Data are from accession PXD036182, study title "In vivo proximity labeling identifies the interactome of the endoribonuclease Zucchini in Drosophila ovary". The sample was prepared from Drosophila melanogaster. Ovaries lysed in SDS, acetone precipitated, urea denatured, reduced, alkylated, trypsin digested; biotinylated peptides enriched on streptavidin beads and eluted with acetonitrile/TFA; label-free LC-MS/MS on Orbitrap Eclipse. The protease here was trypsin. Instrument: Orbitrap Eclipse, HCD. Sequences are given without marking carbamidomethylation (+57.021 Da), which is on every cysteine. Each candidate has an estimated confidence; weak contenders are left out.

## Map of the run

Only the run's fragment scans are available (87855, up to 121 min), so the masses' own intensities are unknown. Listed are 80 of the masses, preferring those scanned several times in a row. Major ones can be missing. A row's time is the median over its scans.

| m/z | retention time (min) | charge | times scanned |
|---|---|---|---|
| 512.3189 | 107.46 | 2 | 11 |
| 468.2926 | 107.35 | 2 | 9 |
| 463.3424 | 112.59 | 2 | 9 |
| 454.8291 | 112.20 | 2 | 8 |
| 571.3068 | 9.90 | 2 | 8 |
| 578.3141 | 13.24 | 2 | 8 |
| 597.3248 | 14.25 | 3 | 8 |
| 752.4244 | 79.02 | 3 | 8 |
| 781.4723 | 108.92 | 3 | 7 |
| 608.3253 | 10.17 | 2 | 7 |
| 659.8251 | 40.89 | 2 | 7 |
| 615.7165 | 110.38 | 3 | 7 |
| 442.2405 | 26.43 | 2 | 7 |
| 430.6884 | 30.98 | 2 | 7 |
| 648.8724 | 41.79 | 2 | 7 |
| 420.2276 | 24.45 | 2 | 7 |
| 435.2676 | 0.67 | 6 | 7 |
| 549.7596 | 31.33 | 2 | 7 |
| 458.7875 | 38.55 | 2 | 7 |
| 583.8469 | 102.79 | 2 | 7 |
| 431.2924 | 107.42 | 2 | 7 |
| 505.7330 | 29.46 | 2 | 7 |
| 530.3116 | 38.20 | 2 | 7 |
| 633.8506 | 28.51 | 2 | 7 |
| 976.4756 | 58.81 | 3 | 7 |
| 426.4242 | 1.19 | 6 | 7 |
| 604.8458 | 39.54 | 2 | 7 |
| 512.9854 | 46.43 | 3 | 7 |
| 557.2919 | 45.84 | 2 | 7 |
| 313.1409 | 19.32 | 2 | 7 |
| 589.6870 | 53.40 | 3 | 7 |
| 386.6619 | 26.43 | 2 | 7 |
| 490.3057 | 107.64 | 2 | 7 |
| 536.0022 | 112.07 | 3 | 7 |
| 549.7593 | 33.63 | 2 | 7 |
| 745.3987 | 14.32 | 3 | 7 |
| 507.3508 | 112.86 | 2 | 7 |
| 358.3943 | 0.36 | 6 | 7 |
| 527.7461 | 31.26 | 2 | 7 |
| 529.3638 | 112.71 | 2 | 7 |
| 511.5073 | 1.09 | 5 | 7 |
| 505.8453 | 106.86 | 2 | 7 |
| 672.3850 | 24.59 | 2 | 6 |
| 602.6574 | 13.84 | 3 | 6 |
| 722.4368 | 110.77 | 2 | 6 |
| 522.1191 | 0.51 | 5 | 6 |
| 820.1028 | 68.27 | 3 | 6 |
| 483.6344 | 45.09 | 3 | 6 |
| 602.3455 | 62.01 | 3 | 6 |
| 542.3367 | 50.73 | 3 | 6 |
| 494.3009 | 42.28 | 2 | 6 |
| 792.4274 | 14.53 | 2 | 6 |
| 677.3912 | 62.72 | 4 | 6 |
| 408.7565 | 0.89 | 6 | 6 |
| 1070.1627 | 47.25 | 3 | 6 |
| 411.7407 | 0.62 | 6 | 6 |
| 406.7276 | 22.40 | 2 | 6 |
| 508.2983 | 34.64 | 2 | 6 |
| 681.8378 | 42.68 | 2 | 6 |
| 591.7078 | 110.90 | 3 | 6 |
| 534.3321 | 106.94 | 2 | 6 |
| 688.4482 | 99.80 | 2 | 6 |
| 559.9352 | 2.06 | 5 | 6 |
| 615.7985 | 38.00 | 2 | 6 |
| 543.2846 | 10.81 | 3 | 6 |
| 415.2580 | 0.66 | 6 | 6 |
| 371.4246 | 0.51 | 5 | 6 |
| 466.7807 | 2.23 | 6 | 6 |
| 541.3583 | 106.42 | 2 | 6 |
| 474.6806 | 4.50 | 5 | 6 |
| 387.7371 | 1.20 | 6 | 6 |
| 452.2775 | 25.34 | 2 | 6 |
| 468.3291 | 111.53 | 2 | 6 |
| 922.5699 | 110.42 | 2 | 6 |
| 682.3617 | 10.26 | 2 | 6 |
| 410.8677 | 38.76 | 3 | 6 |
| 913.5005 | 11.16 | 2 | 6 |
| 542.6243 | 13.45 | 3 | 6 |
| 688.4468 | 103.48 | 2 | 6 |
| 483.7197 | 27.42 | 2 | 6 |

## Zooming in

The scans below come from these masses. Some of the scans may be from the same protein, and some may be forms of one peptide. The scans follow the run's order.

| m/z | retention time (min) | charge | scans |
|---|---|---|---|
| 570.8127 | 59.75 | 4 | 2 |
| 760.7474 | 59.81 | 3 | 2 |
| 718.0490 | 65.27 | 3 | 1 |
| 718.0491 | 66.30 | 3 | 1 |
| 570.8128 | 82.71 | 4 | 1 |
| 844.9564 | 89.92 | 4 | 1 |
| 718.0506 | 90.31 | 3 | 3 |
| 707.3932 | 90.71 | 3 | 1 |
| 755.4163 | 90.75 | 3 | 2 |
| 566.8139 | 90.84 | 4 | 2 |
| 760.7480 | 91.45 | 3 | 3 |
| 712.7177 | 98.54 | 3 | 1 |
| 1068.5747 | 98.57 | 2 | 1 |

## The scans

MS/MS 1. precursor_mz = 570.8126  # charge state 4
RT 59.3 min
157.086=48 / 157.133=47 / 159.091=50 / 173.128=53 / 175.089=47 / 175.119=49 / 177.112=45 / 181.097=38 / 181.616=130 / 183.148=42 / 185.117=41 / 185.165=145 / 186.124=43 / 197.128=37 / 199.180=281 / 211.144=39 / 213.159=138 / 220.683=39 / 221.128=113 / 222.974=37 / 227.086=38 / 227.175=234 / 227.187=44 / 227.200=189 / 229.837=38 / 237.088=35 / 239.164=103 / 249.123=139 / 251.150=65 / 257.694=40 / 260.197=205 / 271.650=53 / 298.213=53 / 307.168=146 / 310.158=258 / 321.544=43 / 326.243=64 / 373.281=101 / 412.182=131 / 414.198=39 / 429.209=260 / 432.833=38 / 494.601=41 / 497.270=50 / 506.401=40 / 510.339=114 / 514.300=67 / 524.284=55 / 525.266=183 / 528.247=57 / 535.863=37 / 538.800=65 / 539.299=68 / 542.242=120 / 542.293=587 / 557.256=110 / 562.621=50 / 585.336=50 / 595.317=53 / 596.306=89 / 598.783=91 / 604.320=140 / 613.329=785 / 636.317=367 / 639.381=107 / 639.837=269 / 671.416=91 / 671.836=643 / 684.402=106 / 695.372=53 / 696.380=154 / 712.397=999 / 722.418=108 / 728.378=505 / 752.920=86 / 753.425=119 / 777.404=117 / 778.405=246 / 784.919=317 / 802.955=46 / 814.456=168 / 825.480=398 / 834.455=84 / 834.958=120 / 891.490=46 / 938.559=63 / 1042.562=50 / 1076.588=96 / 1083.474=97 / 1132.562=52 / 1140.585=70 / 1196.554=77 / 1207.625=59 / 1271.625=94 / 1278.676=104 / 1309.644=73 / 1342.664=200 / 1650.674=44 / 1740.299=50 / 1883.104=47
Candidate: KGENLAVLIAMK(bio)M(ox)EHILK
Probability correct: 90%
From: GM14617p (Mccc1, Q9V9T5)
Annotated peaks: 260.197: y2, 373.281: y3, 510.339: y4, 639.381: y5, 1140.585: y7, 1271.625: y8, 636.317: y8++, 1342.664: y9, 671.836: y9++, 728.378: y10++, 784.919: y11++, 834.455: y12++, 186.124: b2, 429.209: b4, 542.293: b5, 271.650: b5++, 613.329: b6, 307.168: b6++, 712.397: b7, 825.480: b8, 938.559: b9, 722.418: y6-CH4SO, 1076.588: y7-CH4SO, 1207.625: y8-CH4SO, 604.320: y8-CH4SO++, 1278.676: y9-CH4SO, 639.837: y9-CH4SO++, 696.380: y10-CH4SO++, 752.920: y11-CH4SO++, 412.182: b4-NH3, 524.284: b5-H2O, 525.266: b5-NH3, 595.317: b6-H2O, 596.306: b6-NH3, 695.372: b7-NH3, 514.300: a5, 585.336: a6, 684.402: a7, 185.165: internal VL-CO, 199.180: internal LI-CO, 213.159: internal VL, 227.175: internal LI, 251.150: internal HI, 298.213: internal LIA, 326.243: internal VLI, 414.198: internal GENL, 557.256: internal AMK(bio), 753.425: y11-CH4SO++ isotope, 834.958: y12++ isotope

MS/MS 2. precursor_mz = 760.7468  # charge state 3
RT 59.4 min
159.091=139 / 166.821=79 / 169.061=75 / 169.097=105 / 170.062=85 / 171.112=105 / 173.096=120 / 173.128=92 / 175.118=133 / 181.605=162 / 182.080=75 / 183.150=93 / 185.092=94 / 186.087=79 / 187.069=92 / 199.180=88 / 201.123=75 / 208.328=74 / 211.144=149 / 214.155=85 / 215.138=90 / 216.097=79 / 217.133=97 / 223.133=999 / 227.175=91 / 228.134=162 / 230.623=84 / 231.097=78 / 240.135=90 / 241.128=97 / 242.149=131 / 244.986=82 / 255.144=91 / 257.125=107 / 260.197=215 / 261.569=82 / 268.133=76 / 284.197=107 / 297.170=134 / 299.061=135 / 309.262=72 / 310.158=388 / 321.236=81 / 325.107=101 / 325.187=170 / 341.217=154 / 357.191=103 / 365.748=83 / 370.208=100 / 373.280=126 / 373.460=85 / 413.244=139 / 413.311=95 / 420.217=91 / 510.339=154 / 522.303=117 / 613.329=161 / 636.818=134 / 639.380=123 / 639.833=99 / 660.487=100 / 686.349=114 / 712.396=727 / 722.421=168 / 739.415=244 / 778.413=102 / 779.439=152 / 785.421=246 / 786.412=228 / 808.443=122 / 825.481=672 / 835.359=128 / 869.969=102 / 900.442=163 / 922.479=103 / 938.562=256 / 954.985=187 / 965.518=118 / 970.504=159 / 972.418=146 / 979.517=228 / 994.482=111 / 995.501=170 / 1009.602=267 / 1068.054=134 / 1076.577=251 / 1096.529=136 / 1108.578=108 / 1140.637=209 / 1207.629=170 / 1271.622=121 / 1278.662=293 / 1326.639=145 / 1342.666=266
The same neutral mass as scan 1, at another charge and at about the same time. Shared peaks include scan 1's b8, b9, y2, y3, y4, y5, y8 and y9.
Candidate: KGENLAVLIAMK(bio)M(ox)EHILK
Probability correct: 90%
From: GM14617p (Mccc1, Q9V9T5)
Annotated peaks: 260.197: y2, 373.280: y3, 510.339: y4, 639.380: y5, 786.412: y6, 1271.622: y8, 1342.666: y9, 869.969: y13++, 1076.577: y17++, 613.329: b6, 712.396: b7, 825.481: b8, 413.244: b8++, 938.562: b9, 1009.602: b10, 1140.637: b11, 722.421: y6-CH4SO, 1207.629: y8-CH4SO, 1278.662: y9-CH4SO, 1068.054: y17-NH3++, 169.097: b2-NH3, 739.415: precursor-CH4SO+++, 284.197: internal LAV

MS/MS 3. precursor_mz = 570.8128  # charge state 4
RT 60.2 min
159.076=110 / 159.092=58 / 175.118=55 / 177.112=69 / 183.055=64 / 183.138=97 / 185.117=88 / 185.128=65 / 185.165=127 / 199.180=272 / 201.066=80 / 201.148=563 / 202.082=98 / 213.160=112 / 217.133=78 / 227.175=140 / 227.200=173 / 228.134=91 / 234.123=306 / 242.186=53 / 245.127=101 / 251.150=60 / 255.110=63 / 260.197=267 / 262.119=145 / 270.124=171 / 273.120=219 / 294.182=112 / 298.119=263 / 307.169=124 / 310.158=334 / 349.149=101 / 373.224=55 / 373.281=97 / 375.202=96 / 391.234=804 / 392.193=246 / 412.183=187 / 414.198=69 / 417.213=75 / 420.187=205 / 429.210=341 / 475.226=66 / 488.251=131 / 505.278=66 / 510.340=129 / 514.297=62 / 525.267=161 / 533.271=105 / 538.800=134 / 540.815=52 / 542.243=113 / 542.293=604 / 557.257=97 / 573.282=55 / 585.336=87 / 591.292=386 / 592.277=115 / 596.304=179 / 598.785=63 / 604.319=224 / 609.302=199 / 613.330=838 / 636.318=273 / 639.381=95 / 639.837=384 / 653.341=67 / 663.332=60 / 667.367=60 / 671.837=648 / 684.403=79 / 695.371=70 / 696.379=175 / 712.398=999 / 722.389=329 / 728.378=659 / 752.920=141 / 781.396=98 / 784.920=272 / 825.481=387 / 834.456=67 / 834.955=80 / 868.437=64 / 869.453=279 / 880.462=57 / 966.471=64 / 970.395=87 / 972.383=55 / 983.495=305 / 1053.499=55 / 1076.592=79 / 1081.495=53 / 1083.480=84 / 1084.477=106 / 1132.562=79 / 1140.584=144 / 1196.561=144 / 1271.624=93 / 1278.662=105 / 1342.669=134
Same precursor as scan 1. The peaks in common include that scan's y7, y8, y8++, y9, y9++, y10++, y11++ and y12++.
Candidate: KGENLAVLIAMK(bio)M(ox)EHILK
Probability correct: 85%
From: GM14617p (Mccc1, Q9V9T5)
Annotated peaks: 260.197: y2, 373.281: y3, 510.340: y4, 639.381: y5, 1140.584: y7, 1271.624: y8, 636.318: y8++, 1342.669: y9, 671.837: y9++, 728.378: y10++, 784.920: y11++, 834.456: y12++, 429.210: b4, 542.293: b5, 613.330: b6, 307.169: b6++, 712.398: b7, 825.481: b8, 242.186: y2-H2O, 1076.592: y7-CH4SO, 604.319: y8-CH4SO++, 1278.662: y9-CH4SO, 639.837: y9-CH4SO++, 696.379: y10-CH4SO++, 752.920: y11-CH4SO++, 412.183: b4-NH3, 525.267: b5-NH3, 596.304: b6-NH3, 695.371: b7-NH3, 514.297: a5, 585.336: a6, 684.403: a7, 414.198: internal GENL, 557.257: internal AMK(bio), 834.955: y12++ isotope

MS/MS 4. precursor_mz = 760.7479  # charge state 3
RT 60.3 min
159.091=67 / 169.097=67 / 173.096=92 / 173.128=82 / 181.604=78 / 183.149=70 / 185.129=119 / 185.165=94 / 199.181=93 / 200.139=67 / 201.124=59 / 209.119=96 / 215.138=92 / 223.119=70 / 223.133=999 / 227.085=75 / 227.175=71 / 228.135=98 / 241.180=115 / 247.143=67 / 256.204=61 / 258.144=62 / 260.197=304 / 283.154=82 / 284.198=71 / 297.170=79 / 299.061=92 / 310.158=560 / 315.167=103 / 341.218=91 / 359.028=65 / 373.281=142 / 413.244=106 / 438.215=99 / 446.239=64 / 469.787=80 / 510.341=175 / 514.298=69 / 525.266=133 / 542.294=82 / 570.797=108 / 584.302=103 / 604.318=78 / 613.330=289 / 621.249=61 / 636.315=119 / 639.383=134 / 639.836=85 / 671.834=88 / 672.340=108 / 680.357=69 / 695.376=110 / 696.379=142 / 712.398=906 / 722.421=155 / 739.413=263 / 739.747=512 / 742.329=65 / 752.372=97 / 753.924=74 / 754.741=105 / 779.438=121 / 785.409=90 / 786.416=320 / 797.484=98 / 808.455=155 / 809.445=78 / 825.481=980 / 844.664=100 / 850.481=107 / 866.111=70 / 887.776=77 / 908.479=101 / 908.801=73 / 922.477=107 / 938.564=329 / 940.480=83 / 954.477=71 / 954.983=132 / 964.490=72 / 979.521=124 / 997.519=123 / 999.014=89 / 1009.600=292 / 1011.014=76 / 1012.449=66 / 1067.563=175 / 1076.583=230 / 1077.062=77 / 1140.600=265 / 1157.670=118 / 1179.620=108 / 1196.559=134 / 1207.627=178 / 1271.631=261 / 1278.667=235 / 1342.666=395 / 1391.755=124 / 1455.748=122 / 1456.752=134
The same neutral mass as scan 3, at another charge and at about the same time. The peaks in common include scan 3's y3, y4, y5, y7, y8, y8++, y9 and y9++.
Candidate: KGENLAVLIAMK(bio)M(ox)EHILK
Probability correct: 90%
From: GM14617p (Mccc1, Q9V9T5)
Annotated peaks: 260.197: y2, 373.281: y3, 510.341: y4, 639.383: y5, 786.416: y6, 1140.600: y7, 570.797: y7++, 1271.631: y8, 636.315: y8++, 1342.666: y9, 671.834: y9++, 1455.748: y10, 315.167: b3, 542.294: b5, 613.330: b6, 712.398: b7, 825.481: b8, 413.244: b8++, 938.564: b9, 469.787: b9++, 1009.600: b10, 954.477: b15++, 1011.014: b16++, 1067.563: b17++, 722.421: y6-CH4SO, 1207.627: y8-CH4SO, 604.318: y8-CH4SO++, 1278.667: y9-CH4SO, 639.836: y9-CH4SO++, 1391.755: y10-CH4SO, 169.097: b2-NH3, 525.266: b5-NH3, 695.376: b7-NH3, 808.455: b8-NH3, 514.298: a5, 797.484: a8, 739.413: precursor-CH4SO+++, 754.741: precursor-H2O+++, 185.129: internal LA, 199.181: internal LI-CO, 200.139: internal NL-CO, 227.175: internal LI, 228.135: internal NL, 284.198: internal LAV, 672.340: y9++ isotope, 739.747: precursor-CH4SO+++ isotope, 954.983: b15++ isotope, 1456.752: y10 isotope

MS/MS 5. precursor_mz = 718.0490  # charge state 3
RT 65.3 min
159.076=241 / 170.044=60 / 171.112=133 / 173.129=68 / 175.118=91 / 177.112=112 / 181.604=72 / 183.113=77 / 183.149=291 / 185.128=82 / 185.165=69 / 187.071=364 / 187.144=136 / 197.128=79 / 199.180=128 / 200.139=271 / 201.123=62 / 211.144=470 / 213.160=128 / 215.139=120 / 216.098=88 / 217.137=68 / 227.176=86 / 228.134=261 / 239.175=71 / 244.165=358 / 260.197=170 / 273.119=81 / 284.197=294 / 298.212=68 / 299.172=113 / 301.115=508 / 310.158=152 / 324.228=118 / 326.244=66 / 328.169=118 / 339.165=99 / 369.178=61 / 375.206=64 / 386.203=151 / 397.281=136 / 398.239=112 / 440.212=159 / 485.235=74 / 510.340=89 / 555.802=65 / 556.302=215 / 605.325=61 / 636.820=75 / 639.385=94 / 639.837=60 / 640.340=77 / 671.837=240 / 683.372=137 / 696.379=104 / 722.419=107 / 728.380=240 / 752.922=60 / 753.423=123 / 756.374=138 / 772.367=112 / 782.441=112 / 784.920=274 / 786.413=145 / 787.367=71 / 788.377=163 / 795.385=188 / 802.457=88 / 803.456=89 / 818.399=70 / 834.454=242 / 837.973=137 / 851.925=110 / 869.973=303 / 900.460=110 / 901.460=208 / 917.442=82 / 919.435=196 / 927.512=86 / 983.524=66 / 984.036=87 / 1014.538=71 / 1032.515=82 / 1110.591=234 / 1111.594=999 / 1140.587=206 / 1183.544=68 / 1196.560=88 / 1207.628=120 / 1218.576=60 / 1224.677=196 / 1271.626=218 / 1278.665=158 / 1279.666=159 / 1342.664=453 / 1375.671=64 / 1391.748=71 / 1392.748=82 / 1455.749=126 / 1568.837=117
Relative to scan 2, this peptide measures about 128.09 Da lighter. The peaks in common include scan 2's y2, y4, y5, y6, y8, y9 and y13++. Moved by the same mass: scan 2's b6 to 485.235 (b5 here).
Candidate: GENLAVLIAMK(bio)M(ox)EHILK
Probability correct: 90%
From: GM14617p (Mccc1, Q9V9T5)
Annotated peaks: 260.197: y2, 187.144: y3++, 510.340: y4, 639.385: y5, 786.413: y6, 1140.587: y7, 1271.626: y8, 1342.664: y9, 671.837: y9++, 1455.749: y10, 728.380: y10++, 1568.837: y11, 784.920: y11++, 834.454: y12++, 869.973: y13++, 187.071: b2, 301.115: b3, 485.235: b5, 722.419: y6-CH4SO, 1207.628: y8-CH4SO, 1278.665: y9-CH4SO, 639.837: y9-CH4SO++, 1391.748: y10-CH4SO, 696.379: y10-CH4SO++, 752.922: y11-CH4SO++, 802.457: y12-CH4SO++, 837.973: y13-CH4SO++, 159.076: a2, 273.119: a3, 284.197: internal LAV, 298.212: internal LIA, 299.172: internal NLA, 326.244: internal VLI, 397.281: internal LAVL, 398.239: internal NLAV, 640.340: y9-CH4SO++ isotope, 1279.666: y9-CH4SO isotope, 1392.748: y10-CH4SO isotope

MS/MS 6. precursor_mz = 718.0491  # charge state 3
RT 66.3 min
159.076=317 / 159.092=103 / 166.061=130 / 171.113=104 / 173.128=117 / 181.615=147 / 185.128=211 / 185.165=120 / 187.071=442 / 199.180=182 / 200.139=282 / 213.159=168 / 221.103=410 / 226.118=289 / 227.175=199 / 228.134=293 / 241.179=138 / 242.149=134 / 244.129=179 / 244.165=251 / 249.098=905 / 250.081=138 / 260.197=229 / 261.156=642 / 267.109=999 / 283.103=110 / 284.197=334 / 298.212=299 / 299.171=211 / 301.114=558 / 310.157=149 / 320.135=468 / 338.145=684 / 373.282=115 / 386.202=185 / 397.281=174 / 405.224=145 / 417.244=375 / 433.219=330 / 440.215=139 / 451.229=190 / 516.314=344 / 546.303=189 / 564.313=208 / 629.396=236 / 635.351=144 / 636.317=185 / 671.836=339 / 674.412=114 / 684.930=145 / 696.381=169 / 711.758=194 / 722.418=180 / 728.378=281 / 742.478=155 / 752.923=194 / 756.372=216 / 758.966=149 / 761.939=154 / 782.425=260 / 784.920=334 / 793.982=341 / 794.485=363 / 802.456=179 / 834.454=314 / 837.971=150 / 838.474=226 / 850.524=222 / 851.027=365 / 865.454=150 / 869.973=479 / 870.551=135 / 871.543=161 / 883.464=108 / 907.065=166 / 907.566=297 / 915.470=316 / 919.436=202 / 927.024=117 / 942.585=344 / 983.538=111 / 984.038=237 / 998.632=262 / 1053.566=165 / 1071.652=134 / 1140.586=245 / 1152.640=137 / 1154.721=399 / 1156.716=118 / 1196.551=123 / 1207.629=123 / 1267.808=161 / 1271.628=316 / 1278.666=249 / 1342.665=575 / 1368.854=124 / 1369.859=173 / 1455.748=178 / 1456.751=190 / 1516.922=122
The same precursor as scan 5. Recurring here: scan 5's y8, y9, y9++, y10, y10++, y11++, y12++ and y13++.
Candidate: GENLAVLIAMK(bio)M(ox)EHILK
Probability correct: 65%
Competing matches: GENLAVLIAMKM(ox)EHILK(bio) 20%
The fragments leave the site open.
From: GM14617p (Mccc1, Q9V9T5)
Annotated peaks, taking the likeliest candidate: 260.197: y2, 373.282: y3, 1140.586: y7, 1271.628: y8, 636.317: y8++, 1342.665: y9, 671.836: y9++, 1455.748: y10, 728.378: y10++, 784.920: y11++, 834.454: y12++, 869.973: y13++, 983.538: y15++, 187.071: b2, 301.114: b3, 722.418: y6-CH4SO, 1207.629: y8-CH4SO, 1278.666: y9-CH4SO, 696.381: y10-CH4SO++, 752.923: y11-CH4SO++, 802.456: y12-CH4SO++, 837.971: y13-CH4SO++, 283.103: b3-H2O, 159.076: a2, 284.197: internal LAV, 298.212: internal LIA, 299.171: internal NLA, 397.281: internal LAVL, 838.474: y13-CH4SO++ isotope, 984.038: y15++ isotope, 1456.751: y10 isotope

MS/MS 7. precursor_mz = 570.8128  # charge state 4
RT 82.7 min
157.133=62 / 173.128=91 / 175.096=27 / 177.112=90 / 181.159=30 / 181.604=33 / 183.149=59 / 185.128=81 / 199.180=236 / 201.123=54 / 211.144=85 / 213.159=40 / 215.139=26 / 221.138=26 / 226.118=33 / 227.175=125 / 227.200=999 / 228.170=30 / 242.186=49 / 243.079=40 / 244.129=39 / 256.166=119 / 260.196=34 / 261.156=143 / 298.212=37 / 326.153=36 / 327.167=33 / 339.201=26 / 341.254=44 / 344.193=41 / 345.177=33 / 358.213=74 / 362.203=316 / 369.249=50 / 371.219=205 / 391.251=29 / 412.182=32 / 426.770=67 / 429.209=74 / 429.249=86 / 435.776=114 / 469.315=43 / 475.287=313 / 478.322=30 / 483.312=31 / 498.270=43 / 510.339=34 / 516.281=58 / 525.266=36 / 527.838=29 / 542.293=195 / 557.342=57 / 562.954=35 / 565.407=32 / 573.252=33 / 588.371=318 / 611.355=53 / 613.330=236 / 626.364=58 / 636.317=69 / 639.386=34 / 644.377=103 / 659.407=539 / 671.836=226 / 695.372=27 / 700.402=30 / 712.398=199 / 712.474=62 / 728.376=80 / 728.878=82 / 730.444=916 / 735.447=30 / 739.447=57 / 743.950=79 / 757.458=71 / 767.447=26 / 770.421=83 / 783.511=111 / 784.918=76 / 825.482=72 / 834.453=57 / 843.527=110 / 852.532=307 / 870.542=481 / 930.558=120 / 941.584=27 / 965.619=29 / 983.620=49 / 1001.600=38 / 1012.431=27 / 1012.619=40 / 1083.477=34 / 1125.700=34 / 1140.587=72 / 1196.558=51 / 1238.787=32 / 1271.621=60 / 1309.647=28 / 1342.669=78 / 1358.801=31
Candidate: KGENLAVLIAMK(bio)M(ox)EHILK
Probability correct: 45%
Competing matches: KGENLAVLIAM(ox)K(bio)MEHILK 40%
The fragments leave the site open.
From: GM14617p (Mccc1, Q9V9T5)
Annotated peaks, taking the likeliest candidate: 260.196: y2, 510.339: y4, 639.386: y5, 1140.587: y7, 1271.621: y8, 636.317: y8++, 1342.669: y9, 671.836: y9++, 728.376: y10++, 784.918: y11++, 834.453: y12++, 429.209: b4, 542.293: b5, 613.330: b6, 712.398: b7, 825.482: b8, 242.186: y2-H2O, 412.182: b4-NH3, 525.266: b5-NH3, 695.372: b7-NH3, 728.878: y10++ isotope

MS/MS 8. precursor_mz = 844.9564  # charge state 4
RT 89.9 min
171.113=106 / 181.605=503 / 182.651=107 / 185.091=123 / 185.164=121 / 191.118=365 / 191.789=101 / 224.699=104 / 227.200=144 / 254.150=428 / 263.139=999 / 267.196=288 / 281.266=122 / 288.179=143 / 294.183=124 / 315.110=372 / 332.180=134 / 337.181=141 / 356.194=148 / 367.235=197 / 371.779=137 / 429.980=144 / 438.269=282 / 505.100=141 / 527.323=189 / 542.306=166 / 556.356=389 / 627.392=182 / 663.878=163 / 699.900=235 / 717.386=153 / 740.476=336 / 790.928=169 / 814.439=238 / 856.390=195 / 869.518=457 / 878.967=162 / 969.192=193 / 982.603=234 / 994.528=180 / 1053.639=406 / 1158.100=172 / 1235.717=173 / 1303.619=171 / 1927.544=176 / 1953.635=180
Candidate: AFPGVLAYNVSKAAVDQFTACIALELAPKGVR
Probability correct: 90%
From: LD44221p (CG11005, Q8SX57)
Annotated peaks: 556.356: y5, 627.392: y6, 740.476: y7, 869.518: y8, 982.603: y9, 1053.639: y10, 527.323: y10++, 663.878: y12++, 994.528: y18++, 969.192: y27+++, 878.967: y16-NH3++, 191.118: a2, 254.150: internal PGV, 367.235: internal PGVL, 438.269: internal PGVLA

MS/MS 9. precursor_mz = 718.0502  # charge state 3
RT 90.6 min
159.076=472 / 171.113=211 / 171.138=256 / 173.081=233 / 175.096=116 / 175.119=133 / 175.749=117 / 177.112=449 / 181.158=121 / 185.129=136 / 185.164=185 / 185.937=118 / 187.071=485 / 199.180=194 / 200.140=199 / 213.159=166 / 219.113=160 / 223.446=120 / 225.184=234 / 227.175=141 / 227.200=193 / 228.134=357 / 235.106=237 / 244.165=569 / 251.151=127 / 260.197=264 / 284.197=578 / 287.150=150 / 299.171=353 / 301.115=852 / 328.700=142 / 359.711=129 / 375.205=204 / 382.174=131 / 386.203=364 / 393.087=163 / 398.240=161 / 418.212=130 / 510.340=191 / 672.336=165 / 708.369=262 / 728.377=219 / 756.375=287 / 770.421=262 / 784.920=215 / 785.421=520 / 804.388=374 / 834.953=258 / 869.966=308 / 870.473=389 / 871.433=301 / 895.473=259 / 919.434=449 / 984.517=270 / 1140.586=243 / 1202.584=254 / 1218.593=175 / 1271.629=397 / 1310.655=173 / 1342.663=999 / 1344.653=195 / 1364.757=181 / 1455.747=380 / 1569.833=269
The same precursor as scan 5, but 25 min later. Shared peaks include that scan's y4, y7, y8, y9, y10, y10++, y11++ and y13++.
Candidate: GENLAVLIAMK(bio)M(ox)EHILK
Probability correct: 65%
Competing matches: GENLAVLIAM(ox)K(bio)MEHILK 25%
The fragments leave the site open.
From: GM14617p (Mccc1, Q9V9T5)
Annotated peaks, taking the likeliest candidate: 260.197: y2, 510.340: y4, 1140.586: y7, 1271.629: y8, 1342.663: y9, 1455.747: y10, 728.377: y10++, 784.920: y11++, 869.966: y13++, 187.071: b2, 301.115: b3, 159.076: a2, 284.197: internal LAV, 299.171: internal NLA, 398.240: internal NLAV, 870.473: y13++ isotope

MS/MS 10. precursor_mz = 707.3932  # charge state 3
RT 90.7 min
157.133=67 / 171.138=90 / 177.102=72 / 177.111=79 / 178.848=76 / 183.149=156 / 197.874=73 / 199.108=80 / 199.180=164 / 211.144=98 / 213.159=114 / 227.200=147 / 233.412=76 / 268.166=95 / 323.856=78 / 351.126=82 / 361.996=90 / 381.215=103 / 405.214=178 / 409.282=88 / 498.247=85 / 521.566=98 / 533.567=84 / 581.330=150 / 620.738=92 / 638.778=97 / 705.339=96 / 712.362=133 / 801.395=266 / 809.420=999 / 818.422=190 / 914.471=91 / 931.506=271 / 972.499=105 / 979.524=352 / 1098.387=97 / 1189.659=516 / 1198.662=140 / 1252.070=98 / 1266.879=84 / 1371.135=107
Candidate: ILGFICNLPIGLPMSISFK
Probability correct: 90%
From: Sphingolipid delta(4)-desaturase DES1 (ifc, Q94515)
Annotated peaks: 381.215: y3, 581.330: y5, 712.362: y6, 809.420: y7, 405.214: y7++, 979.524: y9, 1189.659: y11, 818.422: b7, 931.506: b8, 1198.662: b11, 801.395: b7-NH3, 914.471: b8-NH3, 199.180: a2, 183.149: internal LP-CO, 211.144: internal LP, 268.166: internal PIG

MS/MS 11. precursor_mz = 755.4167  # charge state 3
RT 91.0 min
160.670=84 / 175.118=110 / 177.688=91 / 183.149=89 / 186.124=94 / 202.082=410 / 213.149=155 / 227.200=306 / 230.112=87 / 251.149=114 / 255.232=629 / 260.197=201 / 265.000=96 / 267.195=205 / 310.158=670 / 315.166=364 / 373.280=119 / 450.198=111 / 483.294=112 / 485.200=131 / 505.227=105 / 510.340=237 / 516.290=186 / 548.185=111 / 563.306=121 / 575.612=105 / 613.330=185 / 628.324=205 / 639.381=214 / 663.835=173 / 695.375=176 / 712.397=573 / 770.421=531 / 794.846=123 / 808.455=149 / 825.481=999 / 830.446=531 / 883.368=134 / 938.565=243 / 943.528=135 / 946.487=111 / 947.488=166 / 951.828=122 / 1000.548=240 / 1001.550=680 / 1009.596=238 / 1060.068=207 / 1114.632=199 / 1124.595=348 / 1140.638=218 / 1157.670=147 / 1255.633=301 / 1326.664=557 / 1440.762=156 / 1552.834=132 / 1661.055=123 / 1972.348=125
Against scan 2, this peptide measures about 15.99 Da lighter. The peaks in common include that scan's b8, b9, b10, b11, y2, y3, y4 and y5. Shifted by that mass: that scan's y6 to 770.421, y8 to 1255.633, y9 to 1326.664.
Candidate: KGENLAVLIAMK(bio)MEHILK
Probability correct: 90%
From: GM14617p (Mccc1, Q9V9T5)
Annotated peaks: 260.197: y2, 373.280: y3, 510.340: y4, 639.381: y5, 770.421: y6, 1124.595: y7, 1255.633: y8, 628.324: y8++, 1326.664: y9, 663.835: y9++, 1552.834: y11, 186.124: b2, 315.166: b3, 613.330: b6, 712.397: b7, 825.481: b8, 938.565: b9, 1009.596: b10, 1140.638: b11, 946.487: b15++, 695.375: b7-NH3, 808.455: b8-NH3, 251.149: internal HI

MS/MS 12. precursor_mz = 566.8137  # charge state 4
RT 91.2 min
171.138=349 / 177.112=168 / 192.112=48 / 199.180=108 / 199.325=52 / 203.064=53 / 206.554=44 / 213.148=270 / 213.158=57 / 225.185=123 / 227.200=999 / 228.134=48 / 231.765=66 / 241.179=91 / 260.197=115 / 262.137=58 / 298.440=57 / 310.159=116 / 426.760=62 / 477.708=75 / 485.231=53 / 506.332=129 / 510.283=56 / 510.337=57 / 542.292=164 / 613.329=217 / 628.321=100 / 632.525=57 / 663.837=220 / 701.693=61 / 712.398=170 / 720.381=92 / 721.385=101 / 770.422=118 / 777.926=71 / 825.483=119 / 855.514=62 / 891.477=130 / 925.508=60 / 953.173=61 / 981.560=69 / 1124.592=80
The same neutral mass as scan 11, at another charge and at about the same time. The peaks in common include that scan's b7, b8, y2, y4, y6, y7, y8++ and y9++.
Candidate: KGENLAVLIAMK(bio)MEHILK
Probability correct: 90%
From: GM14617p (Mccc1, Q9V9T5)
Annotated peaks: 260.197: y2, 510.337: y4, 770.422: y6, 1124.592: y7, 628.321: y8++, 663.837: y9++, 720.381: y10++, 542.292: b5, 613.329: b6, 712.398: b7, 825.483: b8

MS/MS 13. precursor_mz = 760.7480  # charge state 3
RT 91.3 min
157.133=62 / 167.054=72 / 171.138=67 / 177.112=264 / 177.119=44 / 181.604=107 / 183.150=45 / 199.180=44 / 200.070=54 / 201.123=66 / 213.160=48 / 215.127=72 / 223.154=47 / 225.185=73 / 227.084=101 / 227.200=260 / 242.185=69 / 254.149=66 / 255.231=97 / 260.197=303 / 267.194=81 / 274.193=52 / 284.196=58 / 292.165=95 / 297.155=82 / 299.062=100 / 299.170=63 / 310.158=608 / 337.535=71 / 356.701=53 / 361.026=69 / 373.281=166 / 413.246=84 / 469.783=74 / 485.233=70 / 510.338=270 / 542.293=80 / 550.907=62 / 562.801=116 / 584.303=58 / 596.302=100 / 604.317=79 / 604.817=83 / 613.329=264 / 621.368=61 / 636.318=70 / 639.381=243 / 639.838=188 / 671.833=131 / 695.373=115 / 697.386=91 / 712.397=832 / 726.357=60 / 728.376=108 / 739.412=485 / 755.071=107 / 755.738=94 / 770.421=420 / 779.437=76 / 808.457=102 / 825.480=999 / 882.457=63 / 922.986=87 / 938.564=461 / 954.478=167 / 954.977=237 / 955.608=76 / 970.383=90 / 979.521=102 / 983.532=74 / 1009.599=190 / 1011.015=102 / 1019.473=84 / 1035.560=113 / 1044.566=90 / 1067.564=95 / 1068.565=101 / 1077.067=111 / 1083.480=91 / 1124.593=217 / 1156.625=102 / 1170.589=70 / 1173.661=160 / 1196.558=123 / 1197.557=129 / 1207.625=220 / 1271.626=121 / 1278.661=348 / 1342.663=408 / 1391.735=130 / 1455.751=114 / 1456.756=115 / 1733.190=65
The same neutral mass as scan 3, in a different charge state, but 31 min later. A modification may sit on another residue here, which would move the fragments between the two sites. The peaks in common include that scan's y3, y4, y5, y8, y8++, y9, y9++ and y10++.
Candidate: KGENLAVLIAM(ox)K(bio)MEHILK
Probability correct: 90%
From: GM14617p (Mccc1, Q9V9T5)
Annotated peaks: 260.197: y2, 373.281: y3, 510.338: y4, 639.381: y5, 770.421: y6, 1124.593: y7, 562.801: y7++, 1271.626: y8, 636.318: y8++, 1342.663: y9, 671.833: y9++, 1455.751: y10, 728.376: y10++, 983.532: y15++, 542.293: b5, 613.329: b6, 712.397: b7, 356.701: b7++, 825.480: b8, 413.246: b8++, 938.564: b9, 469.783: b9++, 1009.599: b10, 1156.625: b11, 954.478: b15++, 1011.015: b16++, 1067.564: b17++, 242.185: y2-H2O, 621.368: y5-H2O, 1207.625: y8-CH4SO, 604.317: y8-CH4SO++, 1278.661: y9-CH4SO, 639.838: y9-CH4SO++, 297.155: b3-H2O, 596.302: b6-NH3, 695.373: b7-NH3, 808.457: b8-NH3, 739.412: precursor-CH4SO+++, 755.071: precursor-NH3+++, 213.160: internal VL, 284.196: internal LAV, 299.170: internal NLA, 604.817: y8-CH4SO++ isotope, 954.977: b15++ isotope, 1456.756: y10 isotope

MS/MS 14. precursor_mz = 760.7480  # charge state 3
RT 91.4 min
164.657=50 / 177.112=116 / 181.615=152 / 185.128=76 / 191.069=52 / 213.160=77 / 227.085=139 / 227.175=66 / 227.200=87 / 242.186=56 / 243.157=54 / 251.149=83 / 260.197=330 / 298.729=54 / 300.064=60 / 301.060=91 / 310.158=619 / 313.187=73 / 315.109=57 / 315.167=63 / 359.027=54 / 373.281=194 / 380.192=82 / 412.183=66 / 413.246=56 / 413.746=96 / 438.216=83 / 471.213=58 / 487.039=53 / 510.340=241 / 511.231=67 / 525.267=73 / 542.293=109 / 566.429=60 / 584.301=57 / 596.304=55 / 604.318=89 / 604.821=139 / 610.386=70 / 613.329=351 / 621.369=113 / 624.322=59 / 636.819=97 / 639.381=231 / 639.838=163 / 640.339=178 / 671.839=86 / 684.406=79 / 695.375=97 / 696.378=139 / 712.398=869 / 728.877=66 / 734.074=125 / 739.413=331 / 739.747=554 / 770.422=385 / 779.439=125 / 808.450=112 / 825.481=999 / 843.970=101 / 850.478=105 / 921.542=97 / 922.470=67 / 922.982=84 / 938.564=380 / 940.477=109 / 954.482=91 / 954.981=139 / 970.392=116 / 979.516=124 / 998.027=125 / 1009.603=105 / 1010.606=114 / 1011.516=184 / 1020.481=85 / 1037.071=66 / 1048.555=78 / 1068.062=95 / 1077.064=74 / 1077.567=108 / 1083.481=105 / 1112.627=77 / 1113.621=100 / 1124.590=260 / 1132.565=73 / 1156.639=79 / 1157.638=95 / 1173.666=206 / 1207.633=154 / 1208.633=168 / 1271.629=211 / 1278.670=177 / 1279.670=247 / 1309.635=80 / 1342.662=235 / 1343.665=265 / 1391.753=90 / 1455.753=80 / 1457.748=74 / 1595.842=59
The same precursor as scan 13 and at about the same time. Recurring here: that scan's y4, y5, y6, y7, y8, y9, y9++ and y10.
Candidate: KGENLAVLIAM(ox)K(bio)MEHILK
Probability correct: 90%
From: GM14617p (Mccc1, Q9V9T5)
Annotated peaks: 260.197: y2, 373.281: y3, 510.340: y4, 639.381: y5, 770.422: y6, 1124.590: y7, 1271.629: y8, 1342.662: y9, 671.839: y9++, 1455.753: y10, 315.167: b3, 542.293: b5, 613.329: b6, 712.398: b7, 825.481: b8, 413.246: b8++, 938.564: b9, 1009.603: b10, 1156.639: b11, 954.482: b15++, 242.186: y2-H2O, 621.369: y5-H2O, 1207.633: y8-CH4SO, 1278.670: y9-CH4SO, 639.838: y9-CH4SO++, 1391.753: y10-CH4SO, 1068.062: y17-NH3++, 412.183: b4-NH3, 525.267: b5-NH3, 596.304: b6-NH3, 695.375: b7-NH3, 808.450: b8-NH3, 921.542: b9-NH3, 684.406: a7, 739.413: precursor-CH4SO+++, 185.128: internal LA, 213.160: internal VL, 227.175: internal LI, 251.149: internal HI, 380.192: internal EHI, 511.231: internal MEHI, 640.339: y9-CH4SO++ isotope, 739.747: precursor-CH4SO+++ isotope, 954.981: b15++ isotope, 1010.606: b10 isotope, 1157.638: b11 isotope, 1208.633: y8-CH4SO isotope, 1279.670: y9-CH4SO isotope, 1343.665: y9 isotope

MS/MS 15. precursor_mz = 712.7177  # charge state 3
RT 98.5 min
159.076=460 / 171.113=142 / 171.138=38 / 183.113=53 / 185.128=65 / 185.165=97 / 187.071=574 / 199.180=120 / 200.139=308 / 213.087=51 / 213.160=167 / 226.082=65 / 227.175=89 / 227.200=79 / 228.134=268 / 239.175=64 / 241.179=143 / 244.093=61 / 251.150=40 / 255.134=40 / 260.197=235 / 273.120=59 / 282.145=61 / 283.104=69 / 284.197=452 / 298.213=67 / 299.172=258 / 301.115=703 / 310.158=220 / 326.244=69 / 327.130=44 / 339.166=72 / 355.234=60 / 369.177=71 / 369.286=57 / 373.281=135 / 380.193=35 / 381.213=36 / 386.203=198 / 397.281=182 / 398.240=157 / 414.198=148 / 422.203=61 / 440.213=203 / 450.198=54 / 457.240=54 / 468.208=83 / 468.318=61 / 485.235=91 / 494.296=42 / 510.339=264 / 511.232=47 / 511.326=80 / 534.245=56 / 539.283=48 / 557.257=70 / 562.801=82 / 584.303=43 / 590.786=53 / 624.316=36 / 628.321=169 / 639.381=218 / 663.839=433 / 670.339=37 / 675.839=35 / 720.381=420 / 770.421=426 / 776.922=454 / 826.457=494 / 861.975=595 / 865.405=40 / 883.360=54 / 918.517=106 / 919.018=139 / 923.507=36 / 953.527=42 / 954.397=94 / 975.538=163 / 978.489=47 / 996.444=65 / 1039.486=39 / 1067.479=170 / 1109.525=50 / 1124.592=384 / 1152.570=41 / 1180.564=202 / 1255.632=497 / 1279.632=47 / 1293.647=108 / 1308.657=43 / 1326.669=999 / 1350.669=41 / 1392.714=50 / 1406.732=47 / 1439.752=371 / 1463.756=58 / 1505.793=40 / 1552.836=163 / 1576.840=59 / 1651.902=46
Against scan 5, this peptide measures about 15.99 Da lighter. The peaks in common include scan 5's b2, b3, b5, y2, y4 and y5. Moved by the same mass, divided by the ion's charge: scan 5's y6 to 770.421, y7 to 1124.592, y8 to 1255.632, y9 to 1326.669, y9++ to 663.839.
Candidate: GENLAVLIAMK(bio)MEHILK
Probability correct: 90%
From: GM14617p (Mccc1, Q9V9T5)
Annotated peaks: 260.197: y2, 373.281: y3, 510.339: y4, 639.381: y5, 770.421: y6, 1124.592: y7, 562.801: y7++, 1255.632: y8, 628.321: y8++, 1326.669: y9, 663.839: y9++, 1439.752: y10, 720.381: y10++, 1552.836: y11, 776.922: y11++, 1651.902: y12, 826.457: y12++, 861.975: y13++, 918.517: y14++, 975.538: y15++, 187.071: b2, 301.115: b3, 414.198: b4, 485.235: b5, 584.303: b6, 1308.657: y9-H2O, 283.104: b3-H2O, 468.208: b5-NH3, 159.076: a2, 273.120: a3, 386.203: a4, 457.240: a5, 171.113: internal AV, 185.128: internal LA, 185.165: internal VL-CO, 199.180: internal LI-CO, 200.139: internal NL-CO, 213.160: internal VL, 226.082: internal EN-H2O, 227.175: internal LI, 228.134: internal NL, 244.093: internal EN, 251.150: internal HI, 284.197: internal LAV, 298.213: internal LIA, 299.172: internal NLA, 326.244: internal VLI, 380.193: internal EHI, 397.281: internal LAVL, 398.240: internal NLAV, 511.232: internal MEHI, 557.257: internal AMK(bio), 670.339: internal IAMK(bio), 919.018: y14++ isotope

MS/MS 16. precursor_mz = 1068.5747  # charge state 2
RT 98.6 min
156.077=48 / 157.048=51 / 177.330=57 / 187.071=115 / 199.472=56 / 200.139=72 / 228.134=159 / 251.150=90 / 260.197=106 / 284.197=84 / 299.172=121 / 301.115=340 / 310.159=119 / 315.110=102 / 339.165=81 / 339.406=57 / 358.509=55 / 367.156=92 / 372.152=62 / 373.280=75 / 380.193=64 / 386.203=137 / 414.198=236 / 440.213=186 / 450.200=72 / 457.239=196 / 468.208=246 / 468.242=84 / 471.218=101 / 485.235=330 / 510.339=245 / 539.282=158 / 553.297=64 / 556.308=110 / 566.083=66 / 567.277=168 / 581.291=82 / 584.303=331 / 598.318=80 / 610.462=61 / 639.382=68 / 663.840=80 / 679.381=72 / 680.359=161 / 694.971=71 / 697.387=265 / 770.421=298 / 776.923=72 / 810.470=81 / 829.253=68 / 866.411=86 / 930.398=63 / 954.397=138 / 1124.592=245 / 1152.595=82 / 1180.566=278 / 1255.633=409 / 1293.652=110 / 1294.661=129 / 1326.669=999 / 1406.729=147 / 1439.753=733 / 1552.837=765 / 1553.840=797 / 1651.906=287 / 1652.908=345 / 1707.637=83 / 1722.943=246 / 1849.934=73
Same neutral mass as scan 15, in a different charge state and at about the same time. Shared peaks include that scan's y7, y8, y9, y9++, y10, y11, y11++ and y12.
Candidate: GENLAVLIAMK(bio)MEHILK
Probability correct: 90%
From: GM14617p (Mccc1, Q9V9T5)
Annotated peaks: 260.197: y2, 373.280: y3, 510.339: y4, 639.382: y5, 770.421: y6, 1124.592: y7, 1255.633: y8, 1326.669: y9, 663.840: y9++, 1439.753: y10, 1552.837: y11, 776.923: y11++, 1651.906: y12, 1722.943: y13, 187.071: b2, 301.115: b3, 414.198: b4, 485.235: b5, 584.303: b6, 697.387: b7, 810.470: b8, 468.208: b5-NH3, 567.277: b6-NH3, 679.381: b7-H2O, 680.359: b7-NH3, 386.203: a4, 457.239: a5, 556.308: a6, 200.139: internal NL-CO, 228.134: internal NL, 251.150: internal HI, 284.197: internal LAV, 299.172: internal NLA, 380.193: internal EHI, 1553.840: y11 isotope, 1652.908: y12 isotope

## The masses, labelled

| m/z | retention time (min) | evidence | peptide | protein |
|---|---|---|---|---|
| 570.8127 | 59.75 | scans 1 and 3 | KGENLAVLIAMK(bio)M(ox)EHILK | Mccc1 |
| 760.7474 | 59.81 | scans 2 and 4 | KGENLAVLIAMK(bio)M(ox)EHILK | Mccc1 |
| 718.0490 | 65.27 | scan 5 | GENLAVLIAMK(bio)M(ox)EHILK | Mccc1 |
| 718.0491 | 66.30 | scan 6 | GENLAVLIAMK(bio)M(ox)EHILK (site uncertain) | Mccc1 |
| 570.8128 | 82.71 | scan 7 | KGENLAVLIAMK(bio)M(ox)EHILK (site uncertain) | Mccc1 |
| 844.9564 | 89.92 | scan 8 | AFPGVLAYNVSKAAVDQFTACIALELAPKGVR | LD44221p (Q8SX57) |
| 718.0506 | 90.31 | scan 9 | GENLAVLIAMK(bio)M(ox)EHILK (site uncertain) | Mccc1 |
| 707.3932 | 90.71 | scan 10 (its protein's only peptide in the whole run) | ILGFICNLPIGLPMSISFK | ifc (rests on one peptide) |
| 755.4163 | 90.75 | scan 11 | KGENLAVLIAMK(bio)MEHILK | Mccc1 |
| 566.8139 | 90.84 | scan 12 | KGENLAVLIAMK(bio)MEHILK | Mccc1 |
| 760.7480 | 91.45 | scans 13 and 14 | KGENLAVLIAM(ox)K(bio)MEHILK | Mccc1 |
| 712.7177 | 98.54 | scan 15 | GENLAVLIAMK(bio)MEHILK | Mccc1 |
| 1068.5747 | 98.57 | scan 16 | GENLAVLIAMK(bio)MEHILK | Mccc1 |

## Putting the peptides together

- Scans 1, 2, 3, 4, 5, 6, 7, 9, 11, 12, 13, 14, 15 and 16: 2 peptides of GM14617p (Mccc1, Q9V9T5). These scans cover residues 647-664 of its 698 residues.